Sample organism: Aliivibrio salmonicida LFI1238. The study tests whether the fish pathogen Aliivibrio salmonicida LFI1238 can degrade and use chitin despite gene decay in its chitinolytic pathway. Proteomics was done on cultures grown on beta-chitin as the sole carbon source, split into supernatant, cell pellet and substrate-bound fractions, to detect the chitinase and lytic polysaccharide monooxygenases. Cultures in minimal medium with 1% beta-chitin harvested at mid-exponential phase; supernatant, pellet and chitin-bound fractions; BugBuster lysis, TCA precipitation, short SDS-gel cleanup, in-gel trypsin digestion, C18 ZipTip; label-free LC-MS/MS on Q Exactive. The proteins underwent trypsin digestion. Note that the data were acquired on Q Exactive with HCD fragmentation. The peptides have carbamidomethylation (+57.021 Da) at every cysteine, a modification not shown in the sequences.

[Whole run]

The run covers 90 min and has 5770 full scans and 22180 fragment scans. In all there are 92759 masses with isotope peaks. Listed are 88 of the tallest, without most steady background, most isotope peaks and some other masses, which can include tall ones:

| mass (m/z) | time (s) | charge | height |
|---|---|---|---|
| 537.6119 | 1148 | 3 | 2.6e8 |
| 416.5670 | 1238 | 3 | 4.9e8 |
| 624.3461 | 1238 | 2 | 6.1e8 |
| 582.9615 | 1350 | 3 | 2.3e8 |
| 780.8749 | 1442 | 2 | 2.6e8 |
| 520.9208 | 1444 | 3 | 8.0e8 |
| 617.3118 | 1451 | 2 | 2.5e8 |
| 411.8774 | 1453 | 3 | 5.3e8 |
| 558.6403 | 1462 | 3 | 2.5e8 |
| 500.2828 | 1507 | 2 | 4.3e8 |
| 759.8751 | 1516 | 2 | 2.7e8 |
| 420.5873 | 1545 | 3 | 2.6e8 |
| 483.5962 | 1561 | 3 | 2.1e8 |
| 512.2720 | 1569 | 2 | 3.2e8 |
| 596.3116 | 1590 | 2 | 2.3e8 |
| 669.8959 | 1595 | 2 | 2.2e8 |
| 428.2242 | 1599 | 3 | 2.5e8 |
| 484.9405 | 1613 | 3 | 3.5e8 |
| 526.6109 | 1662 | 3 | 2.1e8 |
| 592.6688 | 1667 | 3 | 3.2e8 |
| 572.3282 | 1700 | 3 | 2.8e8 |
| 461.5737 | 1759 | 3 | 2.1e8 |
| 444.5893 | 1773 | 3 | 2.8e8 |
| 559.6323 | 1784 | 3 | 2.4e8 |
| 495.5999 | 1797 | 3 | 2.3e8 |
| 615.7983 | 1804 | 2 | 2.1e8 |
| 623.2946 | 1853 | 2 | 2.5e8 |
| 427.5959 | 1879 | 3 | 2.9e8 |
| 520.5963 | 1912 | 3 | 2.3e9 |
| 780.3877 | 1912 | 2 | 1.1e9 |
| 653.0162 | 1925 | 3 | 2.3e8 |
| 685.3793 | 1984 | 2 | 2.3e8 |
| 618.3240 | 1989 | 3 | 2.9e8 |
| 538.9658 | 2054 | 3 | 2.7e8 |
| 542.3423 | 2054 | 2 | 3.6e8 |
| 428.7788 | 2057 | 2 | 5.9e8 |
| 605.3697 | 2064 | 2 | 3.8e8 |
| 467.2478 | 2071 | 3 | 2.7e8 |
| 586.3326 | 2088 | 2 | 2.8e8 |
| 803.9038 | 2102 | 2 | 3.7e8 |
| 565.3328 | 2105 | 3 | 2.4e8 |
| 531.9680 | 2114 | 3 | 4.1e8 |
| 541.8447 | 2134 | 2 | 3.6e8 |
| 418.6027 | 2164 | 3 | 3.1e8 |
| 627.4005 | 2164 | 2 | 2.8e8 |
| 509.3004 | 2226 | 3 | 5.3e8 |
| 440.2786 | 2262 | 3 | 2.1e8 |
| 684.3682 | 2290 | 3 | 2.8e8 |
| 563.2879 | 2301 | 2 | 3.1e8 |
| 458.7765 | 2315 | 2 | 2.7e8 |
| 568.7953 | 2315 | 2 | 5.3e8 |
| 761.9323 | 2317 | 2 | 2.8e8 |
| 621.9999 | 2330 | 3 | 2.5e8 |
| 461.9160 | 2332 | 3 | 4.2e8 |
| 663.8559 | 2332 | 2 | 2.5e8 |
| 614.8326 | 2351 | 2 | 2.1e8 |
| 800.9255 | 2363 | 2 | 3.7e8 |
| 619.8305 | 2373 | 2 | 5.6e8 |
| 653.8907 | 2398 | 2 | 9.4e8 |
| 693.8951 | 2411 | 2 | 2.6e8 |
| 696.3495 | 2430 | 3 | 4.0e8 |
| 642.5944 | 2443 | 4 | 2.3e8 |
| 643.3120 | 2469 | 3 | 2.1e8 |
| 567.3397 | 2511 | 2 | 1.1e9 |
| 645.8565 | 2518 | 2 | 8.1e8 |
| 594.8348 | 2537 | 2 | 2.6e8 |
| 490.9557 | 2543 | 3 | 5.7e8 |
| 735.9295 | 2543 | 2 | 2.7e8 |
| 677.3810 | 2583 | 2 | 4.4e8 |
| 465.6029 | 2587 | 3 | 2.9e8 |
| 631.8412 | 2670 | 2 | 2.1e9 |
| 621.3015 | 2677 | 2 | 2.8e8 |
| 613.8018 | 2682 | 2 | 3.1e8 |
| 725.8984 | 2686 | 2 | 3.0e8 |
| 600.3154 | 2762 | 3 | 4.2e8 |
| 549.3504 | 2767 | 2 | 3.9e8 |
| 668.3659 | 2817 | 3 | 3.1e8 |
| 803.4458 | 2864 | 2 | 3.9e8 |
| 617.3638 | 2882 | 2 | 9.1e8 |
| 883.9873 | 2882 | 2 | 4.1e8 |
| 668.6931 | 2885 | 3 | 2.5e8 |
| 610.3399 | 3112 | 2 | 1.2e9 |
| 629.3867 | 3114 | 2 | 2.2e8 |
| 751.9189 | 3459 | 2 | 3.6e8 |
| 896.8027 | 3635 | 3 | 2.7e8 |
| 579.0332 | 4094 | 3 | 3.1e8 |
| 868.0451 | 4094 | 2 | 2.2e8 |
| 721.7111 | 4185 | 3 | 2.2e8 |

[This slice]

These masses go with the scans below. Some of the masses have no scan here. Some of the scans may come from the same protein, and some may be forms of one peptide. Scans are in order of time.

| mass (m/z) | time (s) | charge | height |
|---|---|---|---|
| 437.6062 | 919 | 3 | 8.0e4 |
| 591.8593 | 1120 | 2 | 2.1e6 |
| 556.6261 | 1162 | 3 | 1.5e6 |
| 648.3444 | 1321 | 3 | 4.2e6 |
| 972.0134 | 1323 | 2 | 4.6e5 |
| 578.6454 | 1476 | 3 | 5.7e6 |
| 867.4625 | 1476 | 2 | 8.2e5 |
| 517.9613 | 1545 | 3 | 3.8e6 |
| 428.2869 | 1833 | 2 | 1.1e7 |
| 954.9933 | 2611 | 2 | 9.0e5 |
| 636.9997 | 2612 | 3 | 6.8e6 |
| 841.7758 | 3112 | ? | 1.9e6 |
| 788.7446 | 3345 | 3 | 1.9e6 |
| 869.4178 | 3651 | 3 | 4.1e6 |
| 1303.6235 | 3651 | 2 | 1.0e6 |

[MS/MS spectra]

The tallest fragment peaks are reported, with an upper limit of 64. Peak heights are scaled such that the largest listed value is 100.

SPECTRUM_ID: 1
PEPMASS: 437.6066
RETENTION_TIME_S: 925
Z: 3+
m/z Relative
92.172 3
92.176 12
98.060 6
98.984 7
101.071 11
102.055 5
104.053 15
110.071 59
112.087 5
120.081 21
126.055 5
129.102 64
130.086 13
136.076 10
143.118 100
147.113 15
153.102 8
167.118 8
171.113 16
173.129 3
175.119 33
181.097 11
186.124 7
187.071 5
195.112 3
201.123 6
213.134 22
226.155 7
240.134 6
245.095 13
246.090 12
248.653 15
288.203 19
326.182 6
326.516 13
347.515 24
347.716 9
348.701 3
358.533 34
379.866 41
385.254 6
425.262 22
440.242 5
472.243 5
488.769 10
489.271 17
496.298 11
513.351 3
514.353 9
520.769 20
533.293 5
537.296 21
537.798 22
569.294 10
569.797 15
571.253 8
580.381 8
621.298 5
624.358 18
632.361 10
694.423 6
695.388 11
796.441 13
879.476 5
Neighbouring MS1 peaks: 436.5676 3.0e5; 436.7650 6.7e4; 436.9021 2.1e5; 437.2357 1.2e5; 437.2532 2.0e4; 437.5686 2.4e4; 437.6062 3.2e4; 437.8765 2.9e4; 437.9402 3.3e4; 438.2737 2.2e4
Best hit: KPIQLVVEEKK - 90%
Peak annotations:
129.102  y1-H2O
147.113  y1
130.086  y1-NH3
101.071  imm. Q
632.361  y5
580.381  b5
226.155  b2
102.055  imm. E
533.293  y4
Probably co-isolated: GIPPM[Oxidation]TAGAAHIR (3+, m/z 436.57): b2 171.113, y1 175.119, y2 288.203, y3 425.262, y4 496.298, y6 624.358, y8 796.441

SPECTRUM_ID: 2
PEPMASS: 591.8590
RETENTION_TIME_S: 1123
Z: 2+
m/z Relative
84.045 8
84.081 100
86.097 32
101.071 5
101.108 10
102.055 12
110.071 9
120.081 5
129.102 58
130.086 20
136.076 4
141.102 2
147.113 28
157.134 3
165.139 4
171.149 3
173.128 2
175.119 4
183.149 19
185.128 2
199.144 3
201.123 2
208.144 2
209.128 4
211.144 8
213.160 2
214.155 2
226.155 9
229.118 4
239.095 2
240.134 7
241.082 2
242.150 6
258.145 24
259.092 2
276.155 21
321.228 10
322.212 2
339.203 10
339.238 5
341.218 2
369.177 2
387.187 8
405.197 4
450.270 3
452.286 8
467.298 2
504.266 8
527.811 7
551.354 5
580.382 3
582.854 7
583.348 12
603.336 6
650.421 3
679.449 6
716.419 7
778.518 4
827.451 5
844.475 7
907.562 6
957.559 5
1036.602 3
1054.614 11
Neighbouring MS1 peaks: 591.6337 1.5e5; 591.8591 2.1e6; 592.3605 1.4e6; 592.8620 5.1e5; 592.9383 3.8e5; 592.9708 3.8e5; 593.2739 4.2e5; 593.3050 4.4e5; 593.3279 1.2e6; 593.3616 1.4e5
Against scan 1, this peptide measures about 128.09 Da lighter. Recurring here: that scan's b2, b5 and y1. Moved by the same mass: scan 1's y4 to 405.197 (y3 here), y5 to 504.266 (y4 here).
Best hit: KPIQLVVEEK - 99%
Peak annotations:
84.081  imm. K-NH3
129.102  y1-H2O
86.097  imm. L/I
147.113  y1
258.145  y2-H2O
276.155  y2
130.086  y1-NH3
183.149  int. PI-CO
583.348  precursor-NH3^2+
102.055  imm. E
1054.614  y9
339.203  int. PIQ
321.228  b3-H2O
101.108  a1
226.155  b2
84.045  imm. E-H2O
387.187  y3-H2O
452.286  int. PIQL
504.266  y4
211.144  int. PI
582.854  precursor-H2O^2+
716.419  y6
527.811  y9^2+
844.475  y7
679.449  b6
603.336  y5
907.562  b8
242.150  int. IQ
957.559  y8
101.071  imm. Q
551.354  int. PIQLV
827.451  y7-NH3
339.238  b3
209.128  b2-NH3
405.197  y3
778.518  b7
229.118  int. VE
171.149  int. VV-CO
580.382  b5
650.421  int. PIQLVV
450.270  b4-NH3
199.144  int. VV
1036.602  b9
322.212  b3-NH3
341.218  int. QLV
259.092  int. EE
208.144  b2-H2O
201.123  int. VE-CO
467.298  b4
213.160  int. LV
214.155  int. IQ-CO
241.082  int. EE-H2O

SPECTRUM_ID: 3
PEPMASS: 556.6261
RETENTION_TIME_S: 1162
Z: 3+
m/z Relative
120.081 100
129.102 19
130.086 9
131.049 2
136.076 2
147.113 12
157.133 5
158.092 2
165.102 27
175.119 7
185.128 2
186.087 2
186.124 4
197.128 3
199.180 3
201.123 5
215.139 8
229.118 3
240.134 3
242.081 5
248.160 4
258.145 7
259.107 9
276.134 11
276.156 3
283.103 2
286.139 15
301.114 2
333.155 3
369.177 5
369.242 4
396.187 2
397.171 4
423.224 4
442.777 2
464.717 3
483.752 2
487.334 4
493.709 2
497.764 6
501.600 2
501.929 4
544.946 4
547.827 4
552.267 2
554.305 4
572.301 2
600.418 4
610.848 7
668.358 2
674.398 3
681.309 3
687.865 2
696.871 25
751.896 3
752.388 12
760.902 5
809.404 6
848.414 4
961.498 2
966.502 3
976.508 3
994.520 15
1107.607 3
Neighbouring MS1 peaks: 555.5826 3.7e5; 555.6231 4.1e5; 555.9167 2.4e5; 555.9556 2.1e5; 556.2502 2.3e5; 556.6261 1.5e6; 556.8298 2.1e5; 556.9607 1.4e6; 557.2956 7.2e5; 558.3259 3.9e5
Best hit: FQGDLIGKKEEFEK - 99%
Peak annotations:
120.081  imm. F
129.102  y1-H2O
994.520  y8
286.139  int. GDL
147.113  y1
276.134  b2
130.086  y1-NH3
259.107  b2-NH3
610.848  y10^2+
258.145  y2-H2O
809.404  y6
497.764  y8^2+
201.123  int. DL-CO
760.902  y13^2+
186.124  int. GK
423.224  y3
554.305  y9^2+
681.309  y5
229.118  int. DL
1107.607  y9
333.155  b3
276.156  y2
751.896  y13-H2O^2+
976.508  y8-H2O
158.092  int. QG-CO
301.114  int. QGD
186.087  int. QG
552.267  y4
668.358  y11^2+

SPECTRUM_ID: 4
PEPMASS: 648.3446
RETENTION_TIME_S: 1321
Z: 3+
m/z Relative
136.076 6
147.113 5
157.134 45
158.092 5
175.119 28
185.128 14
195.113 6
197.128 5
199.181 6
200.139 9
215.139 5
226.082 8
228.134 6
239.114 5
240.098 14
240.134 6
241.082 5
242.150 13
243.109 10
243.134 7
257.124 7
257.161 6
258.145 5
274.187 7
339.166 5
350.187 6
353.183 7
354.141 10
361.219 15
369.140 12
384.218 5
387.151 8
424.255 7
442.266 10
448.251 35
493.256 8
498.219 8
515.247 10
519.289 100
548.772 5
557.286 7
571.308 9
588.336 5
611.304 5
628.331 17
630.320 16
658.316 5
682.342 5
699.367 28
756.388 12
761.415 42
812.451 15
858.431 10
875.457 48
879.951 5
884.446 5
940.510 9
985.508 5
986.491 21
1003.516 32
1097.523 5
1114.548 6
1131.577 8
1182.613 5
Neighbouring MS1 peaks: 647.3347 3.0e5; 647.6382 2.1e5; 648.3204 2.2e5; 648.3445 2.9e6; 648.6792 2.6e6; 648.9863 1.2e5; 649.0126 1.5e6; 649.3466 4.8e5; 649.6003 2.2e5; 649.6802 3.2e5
Best hit: AIKEEQLQQNLEASSVR - 99%
Peak annotations:
519.289  y5
875.457  y8
157.134  a2
761.415  y7
448.251  y4
1003.516  y9
699.367  b6
175.119  y1
986.491  y9-NH3
630.320  y6-H2O
812.451  b7
361.219  y3
185.128  b2
242.150  int. QL
369.140  int. EEQ-H2O
442.266  b4
515.247  int. KEEQ
858.431  y8-NH3
243.109  int. QN
940.510  b8
571.308  b5
200.139  int. NL-CO
1131.577  y10
387.151  int. EEQ
493.256  y9-H2O^2+
274.187  y2
243.134  int. LE
257.124  int. QQ
557.286  y10-H2O^2+
424.255  b4-H2O
350.187  b6^2+
1114.548  y10-NH3
240.134  int. KE-H2O
257.161  y2-NH3
228.134  int. NL
1182.613  b10
158.092  y1-NH3
985.508  y9-H2O
215.139  int. LE-CO
682.342  b6-NH3
879.951  y15^2+
258.145  int. KE

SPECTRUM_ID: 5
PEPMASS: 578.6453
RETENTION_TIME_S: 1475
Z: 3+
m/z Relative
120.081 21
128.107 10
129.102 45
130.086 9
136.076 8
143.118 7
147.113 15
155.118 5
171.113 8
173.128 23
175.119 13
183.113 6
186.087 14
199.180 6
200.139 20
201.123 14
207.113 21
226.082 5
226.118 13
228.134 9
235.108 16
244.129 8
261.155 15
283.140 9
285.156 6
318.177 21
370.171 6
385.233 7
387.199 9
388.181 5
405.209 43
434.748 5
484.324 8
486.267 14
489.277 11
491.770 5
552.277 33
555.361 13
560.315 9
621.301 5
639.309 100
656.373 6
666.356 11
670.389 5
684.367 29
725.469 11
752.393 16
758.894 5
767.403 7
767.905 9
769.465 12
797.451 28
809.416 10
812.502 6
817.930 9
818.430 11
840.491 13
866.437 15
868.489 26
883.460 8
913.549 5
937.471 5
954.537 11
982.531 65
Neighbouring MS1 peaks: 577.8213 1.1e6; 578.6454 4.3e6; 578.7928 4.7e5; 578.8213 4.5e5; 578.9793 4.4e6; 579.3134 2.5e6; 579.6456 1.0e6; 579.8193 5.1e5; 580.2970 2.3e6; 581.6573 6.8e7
Best hit: VTERPTIANISFSGNK - 99%
Peak annotations:
639.309  y6
982.531  b9
129.102  y1-H2O
405.209  y4
552.277  y5
684.367  b6
797.451  b7
868.489  b8
173.128  a2
207.113  int. SF-CO
120.081  imm. F
318.177  y3
200.139  int. NI-CO
235.108  int. SF
752.393  y7
866.437  y8
261.155  y2
147.113  y1
201.123  b2
186.087  int. AN
486.267  b4
840.491  a8
954.537  a9
666.356  b6-H2O
818.430  y15^2+ isotope
809.416  y15-NH3^2+
387.199  y4-H2O
767.905  y14^2+ isotope
228.134  int. NI
817.930  y15^2+
130.086  y1-NH3
244.129  y2-NH3
767.403  y14^2+
183.113  b2-H2O
656.373  a6
937.471  y9
758.894  y14-NH3^2+
434.748  b8^2+
621.301  y6-H2O
388.181  y4-NH3
491.770  b9^2+
Probably co-isolated: ENTSGIAPLVR (2+, m/z 578.82): y1 175.119, y4 484.324, y5 555.361, y7 725.469, y8 812.502, y9 913.549

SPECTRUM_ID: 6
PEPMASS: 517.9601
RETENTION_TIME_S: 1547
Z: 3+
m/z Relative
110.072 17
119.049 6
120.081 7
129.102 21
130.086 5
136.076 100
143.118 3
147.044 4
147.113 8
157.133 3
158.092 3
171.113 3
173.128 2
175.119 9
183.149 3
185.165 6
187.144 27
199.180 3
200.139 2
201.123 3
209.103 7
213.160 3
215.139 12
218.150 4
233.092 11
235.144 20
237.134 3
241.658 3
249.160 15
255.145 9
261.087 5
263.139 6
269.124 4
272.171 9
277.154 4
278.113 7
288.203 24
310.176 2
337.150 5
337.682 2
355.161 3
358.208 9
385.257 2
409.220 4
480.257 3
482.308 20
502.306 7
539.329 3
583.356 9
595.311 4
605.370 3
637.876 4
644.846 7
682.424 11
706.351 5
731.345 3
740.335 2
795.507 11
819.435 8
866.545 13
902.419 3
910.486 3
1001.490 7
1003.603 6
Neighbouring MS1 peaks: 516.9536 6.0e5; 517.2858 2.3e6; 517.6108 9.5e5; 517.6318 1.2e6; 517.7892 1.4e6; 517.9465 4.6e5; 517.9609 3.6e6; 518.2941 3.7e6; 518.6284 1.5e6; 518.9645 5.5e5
Best hit: YNATVHAIVTPLPR - 99%
Peak annotations:
136.076  imm. Y
482.308  y4
110.072  imm. H
866.545  y8
682.424  y6
795.507  y7
255.145  y2-NH3
583.356  y5
175.119  y1
272.171  y2
278.113  b2
209.103  int. HA
502.306  y9^2+
185.165  int. IV-CO
1003.603  y9
261.087  b2-NH3
637.876  y12^2+
409.220  int. ATVH
237.134  int. VH
241.658  y4^2+
158.092  y1-NH3
201.123  int. TV
213.160  int. IV
740.335  b7-NH3
173.128  int. TV-CO
385.257  y3

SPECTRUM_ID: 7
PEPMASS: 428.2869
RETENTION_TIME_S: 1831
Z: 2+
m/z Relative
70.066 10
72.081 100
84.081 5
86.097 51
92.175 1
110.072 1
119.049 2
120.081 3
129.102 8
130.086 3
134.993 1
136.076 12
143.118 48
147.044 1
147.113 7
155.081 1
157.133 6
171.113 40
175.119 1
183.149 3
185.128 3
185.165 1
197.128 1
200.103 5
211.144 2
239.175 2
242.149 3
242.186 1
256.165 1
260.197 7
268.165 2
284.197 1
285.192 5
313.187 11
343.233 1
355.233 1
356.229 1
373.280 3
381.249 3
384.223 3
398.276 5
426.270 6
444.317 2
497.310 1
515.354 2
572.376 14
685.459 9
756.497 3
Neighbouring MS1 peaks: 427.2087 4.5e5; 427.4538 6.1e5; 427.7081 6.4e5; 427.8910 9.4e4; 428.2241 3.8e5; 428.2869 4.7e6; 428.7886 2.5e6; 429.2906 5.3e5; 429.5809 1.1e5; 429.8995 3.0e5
Best hit: VALGAALLK - 99%
Peak annotations:
72.081  imm. V
86.097  imm. L/I
143.118  a2
171.113  b2
572.376  y6
313.187  int. ALGA
685.459  y7
129.102  y1-H2O
260.197  y2
147.113  y1
157.133  int. AL-CO
200.103  int. GAA
84.081  imm. K-NH3
373.280  y3
130.086  y1-NH3
756.497  y8
242.149  int. ALG
185.128  int. AL
444.317  y4
515.354  y5
256.165  int. AAL
343.233  y7^2+
242.186  y2-H2O
284.197  b3

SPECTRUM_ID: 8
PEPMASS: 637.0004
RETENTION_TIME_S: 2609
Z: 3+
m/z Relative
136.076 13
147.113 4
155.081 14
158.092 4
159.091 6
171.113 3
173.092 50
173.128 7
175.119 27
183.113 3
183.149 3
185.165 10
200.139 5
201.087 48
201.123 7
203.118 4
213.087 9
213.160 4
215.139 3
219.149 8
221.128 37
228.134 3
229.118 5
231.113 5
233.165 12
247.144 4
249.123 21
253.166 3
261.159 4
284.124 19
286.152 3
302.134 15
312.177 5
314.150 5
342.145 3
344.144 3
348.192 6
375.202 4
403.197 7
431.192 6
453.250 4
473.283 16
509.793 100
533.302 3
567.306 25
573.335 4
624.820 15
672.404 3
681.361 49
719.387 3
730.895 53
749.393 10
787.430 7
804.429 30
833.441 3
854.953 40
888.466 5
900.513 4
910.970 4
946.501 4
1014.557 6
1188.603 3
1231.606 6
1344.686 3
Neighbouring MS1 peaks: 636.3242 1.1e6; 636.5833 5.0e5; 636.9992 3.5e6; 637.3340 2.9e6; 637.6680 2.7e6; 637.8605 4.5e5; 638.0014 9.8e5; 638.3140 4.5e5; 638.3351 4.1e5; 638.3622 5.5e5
Best hit: AETFVIDDIRFEGLQR - 99%
Peak annotations:
509.793  y8^2+
730.895  y12^2+
173.092  a2
681.361  y11^2+
201.087  b2
854.953  y14^2+
221.128  int. TF-CO
804.429  y13^2+
175.119  y1
567.306  y9^2+
249.123  int. TF
284.124  b3-H2O
473.283  y4
624.820  y10^2+
302.134  b3
749.393  y6
185.165  int. VI-CO
219.149  int. FV-CO
201.123  int. ID-CO
1231.606  y10-NH3
348.192  int. TFV
431.192  b4-H2O
229.118  int. ID
888.466  y7-NH3
231.113  int. TF-H2O
247.144  int. FV
158.092  y1-NH3
213.160  int. VI
375.202  y6^2+
453.250  y7^2+
910.970  y15-NH3^2+
344.144  int. IDD
286.152  y2-NH3
171.113  int. GL
1344.686  y11-NH3

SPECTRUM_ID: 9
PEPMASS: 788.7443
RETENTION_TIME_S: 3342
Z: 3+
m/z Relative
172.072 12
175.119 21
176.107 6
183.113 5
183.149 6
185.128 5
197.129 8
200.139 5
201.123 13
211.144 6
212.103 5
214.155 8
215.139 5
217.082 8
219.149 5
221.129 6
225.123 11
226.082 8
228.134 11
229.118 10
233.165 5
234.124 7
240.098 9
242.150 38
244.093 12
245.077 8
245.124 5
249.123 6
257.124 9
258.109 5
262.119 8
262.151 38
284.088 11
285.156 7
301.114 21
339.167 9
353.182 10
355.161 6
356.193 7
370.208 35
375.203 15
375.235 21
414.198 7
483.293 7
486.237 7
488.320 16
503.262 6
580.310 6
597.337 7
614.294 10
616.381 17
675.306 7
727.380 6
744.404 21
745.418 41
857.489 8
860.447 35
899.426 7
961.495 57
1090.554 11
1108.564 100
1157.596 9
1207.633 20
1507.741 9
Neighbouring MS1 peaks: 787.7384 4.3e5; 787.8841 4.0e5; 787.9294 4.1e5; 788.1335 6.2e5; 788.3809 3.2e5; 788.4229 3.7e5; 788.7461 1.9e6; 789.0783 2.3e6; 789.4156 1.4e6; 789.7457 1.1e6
Best hit: IQQINFIGNEVFTDEQLLSR - 99%
Peak annotations:
1108.564  y9
961.495  y8
745.418  y6
242.150  b2
262.151  y2
860.447  y7
370.208  b3
301.114  int. GNE
175.119  y1
375.235  y3
744.404  b6
1207.633  y10
616.381  y5
488.320  y4
375.203  int. INF
201.123  int. LS
172.072  int. GN
244.093  int. NE
1090.554  y9-H2O
225.123  b2-NH3
228.134  int. IN
353.182  b3-NH3
229.118  int. EV
257.124  int. QQ
1157.596  b10
240.098  int. EQ-H2O
1507.741  y13
857.489  b7
214.155  a2
262.119  int. NF
226.082  int. NE-H2O
217.082  int. TD
245.077  int. DE
483.293  b4
414.198  int. IGNE
356.193  int. QIN
234.124  int. NF-CO
285.156  int. IGN
597.337  b5
727.380  b6-NH3
221.129  int. FT-CO
249.123  int. FT
503.262  int. QINF
580.310  b5-NH3
200.139  int. IN-CO
258.109  int. EQ
245.124  y2-NH3
183.113  int. LS-H2O

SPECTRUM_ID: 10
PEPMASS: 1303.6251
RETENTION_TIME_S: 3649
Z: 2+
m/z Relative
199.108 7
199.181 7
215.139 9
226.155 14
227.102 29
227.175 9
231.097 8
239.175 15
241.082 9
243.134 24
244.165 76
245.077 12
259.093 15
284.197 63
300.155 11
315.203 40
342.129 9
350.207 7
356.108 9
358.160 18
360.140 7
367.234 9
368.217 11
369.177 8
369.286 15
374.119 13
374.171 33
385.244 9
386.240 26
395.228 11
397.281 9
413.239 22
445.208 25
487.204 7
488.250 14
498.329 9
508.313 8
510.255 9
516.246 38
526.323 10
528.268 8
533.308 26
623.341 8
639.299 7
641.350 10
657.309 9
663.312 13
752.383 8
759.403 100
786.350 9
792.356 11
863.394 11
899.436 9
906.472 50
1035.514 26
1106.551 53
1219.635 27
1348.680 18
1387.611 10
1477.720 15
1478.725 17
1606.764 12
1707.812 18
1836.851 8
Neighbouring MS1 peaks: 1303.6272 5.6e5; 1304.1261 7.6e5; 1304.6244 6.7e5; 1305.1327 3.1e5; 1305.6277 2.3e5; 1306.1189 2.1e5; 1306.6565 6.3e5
Best hit: LGLLEDEETEEEIAEFPEFAAPK - 99%
Peak annotations:
759.403  y7
244.165  y2
284.197  b3
1106.551  y10
906.472  y8
315.203  y3
516.246  int. PEFAA
374.171  int. EFP
227.102  int. PE
1219.635  y11
533.308  y5
1035.514  y9
386.240  y4
445.208  int. AEFP
243.134  int. LE
413.239  int. GLLE
1348.680  y12
1707.812  y15
358.160  int. LED
1478.725  y13 isotope
259.093  int. EE
1477.720  y13
369.286  a4
226.155  y2-H2O
374.119  int. EDE
1606.764  y14
245.077  int. ED
641.350  b6
526.323  b5
1387.611  b12
342.129  int. EET-H2O
241.082  int. EE-H2O
215.139  int. LE-CO
397.281  b4
356.108  int. EDE-H2O
899.436  b8
227.175  int. LL
498.329  a5
508.313  b5-H2O
231.097  int. ET
623.341  b6-H2O
1836.851  y16
752.383  b7-H2O
487.204  int. LEDE
199.181  int. LL-CO
360.140  int. EET
199.108  int. PE-CO

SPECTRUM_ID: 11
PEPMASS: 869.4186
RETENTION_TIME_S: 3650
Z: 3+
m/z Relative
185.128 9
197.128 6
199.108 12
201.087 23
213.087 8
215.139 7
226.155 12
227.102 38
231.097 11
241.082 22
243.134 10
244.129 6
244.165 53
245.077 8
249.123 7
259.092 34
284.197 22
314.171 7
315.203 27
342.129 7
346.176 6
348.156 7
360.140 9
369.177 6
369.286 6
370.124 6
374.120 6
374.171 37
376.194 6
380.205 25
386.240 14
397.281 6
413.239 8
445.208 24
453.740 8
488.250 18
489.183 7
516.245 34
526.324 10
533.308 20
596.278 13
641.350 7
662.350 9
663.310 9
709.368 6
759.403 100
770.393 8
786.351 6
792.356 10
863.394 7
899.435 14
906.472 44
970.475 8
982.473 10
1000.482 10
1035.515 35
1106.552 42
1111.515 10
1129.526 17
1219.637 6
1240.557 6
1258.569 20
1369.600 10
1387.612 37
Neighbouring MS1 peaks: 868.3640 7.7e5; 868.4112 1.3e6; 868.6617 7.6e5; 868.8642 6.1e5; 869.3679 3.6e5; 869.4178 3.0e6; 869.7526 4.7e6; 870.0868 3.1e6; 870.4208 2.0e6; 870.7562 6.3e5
The same neutral mass as scan 10, in a different charge state and at about the same time. The peaks in common include scan 10's y3, y4, y5, y7, y8, y9, y10 and y11.
Best hit: LGLLEDEETEEEIAEFPEFAAPK - 99%
Peak annotations:
759.403  y7
244.165  y2
906.472  y8
1106.552  y10
227.102  int. PE
374.171  int. EFP
1387.612  b12
1035.515  y9
259.092  int. EE
516.245  int. PEFAA
315.203  y3
380.205  y7^2+
445.208  int. AEFP
201.087  int. AE
284.197  b3
241.082  int. EE-H2O
1258.569  b11
533.308  y5
1129.526  b10
386.240  y4
899.435  b8
199.108  int. PE-CO
226.155  y2-H2O
231.097  int. ET
526.324  b5
243.134  int. LE
1111.515  b10-H2O
1000.482  b9
1369.600  b12-H2O
982.473  b9-H2O
662.350  y6
360.140  int. EET
185.128  int. IA
213.087  int. ET-H2O
770.393  b7
453.740  y8^2+
413.239  int. GLLE
245.077  int. ED
215.139  int. LE-CO
641.350  b6
489.183  int. EETE
342.129  int. EET-H2O
314.171  int. EIA
348.156  int. AEF
397.281  b4
1219.637  y11
374.120  int. EDE
369.286  a4
1240.557  b11-H2O

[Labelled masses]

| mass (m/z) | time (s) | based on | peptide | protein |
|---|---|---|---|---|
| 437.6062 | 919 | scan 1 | KPIQLVVEEKK | yihI |
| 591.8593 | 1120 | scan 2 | KPIQLVVEEK | yihI |
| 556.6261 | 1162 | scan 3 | FQGDLIGKKEEFEK | yaeT |
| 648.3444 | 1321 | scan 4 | AIKEEQLQQNLEASSVR | yaeT |
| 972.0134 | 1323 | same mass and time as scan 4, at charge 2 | AIKEEQLQQNLEASSVR | yaeT |
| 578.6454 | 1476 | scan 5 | VTERPTIANISFSGNK | yaeT |
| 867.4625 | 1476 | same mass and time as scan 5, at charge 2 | VTERPTIANISFSGNK | yaeT |
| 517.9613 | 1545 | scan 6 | YNATVHAIVTPLPR | yaeT |
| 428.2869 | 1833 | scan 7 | VALGAALLK | yaeT |
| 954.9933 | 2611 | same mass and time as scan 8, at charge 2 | AETFVIDDIRFEGLQR | yaeT |
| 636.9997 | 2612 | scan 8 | AETFVIDDIRFEGLQR | yaeT |
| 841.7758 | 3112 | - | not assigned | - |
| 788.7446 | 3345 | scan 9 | IQQINFIGNEVFTDEQLLSR | yaeT |
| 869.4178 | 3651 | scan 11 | LGLLEDEETEEEIAEFPEFAAPK | yihI |
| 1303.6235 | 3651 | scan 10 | LGLLEDEETEEEIAEFPEFAAPK | yihI |

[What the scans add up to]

- Scans 1, 2, 10 and 11: 3 peptides of Der GTPase-activating protein YihI (yihI, B6EPL2). These scans cover residues 71-81 and 140-162 of its 182 residues.
- Scans 3, 4, 5, 6, 7, 8 and 9: 7 peptides of Outer membrane protein assembly factor BamA (yaeT, B6EK49). These scans cover residues 21-45, 88-120, 147-160, 177-196 and 273-286 of its 806 residues.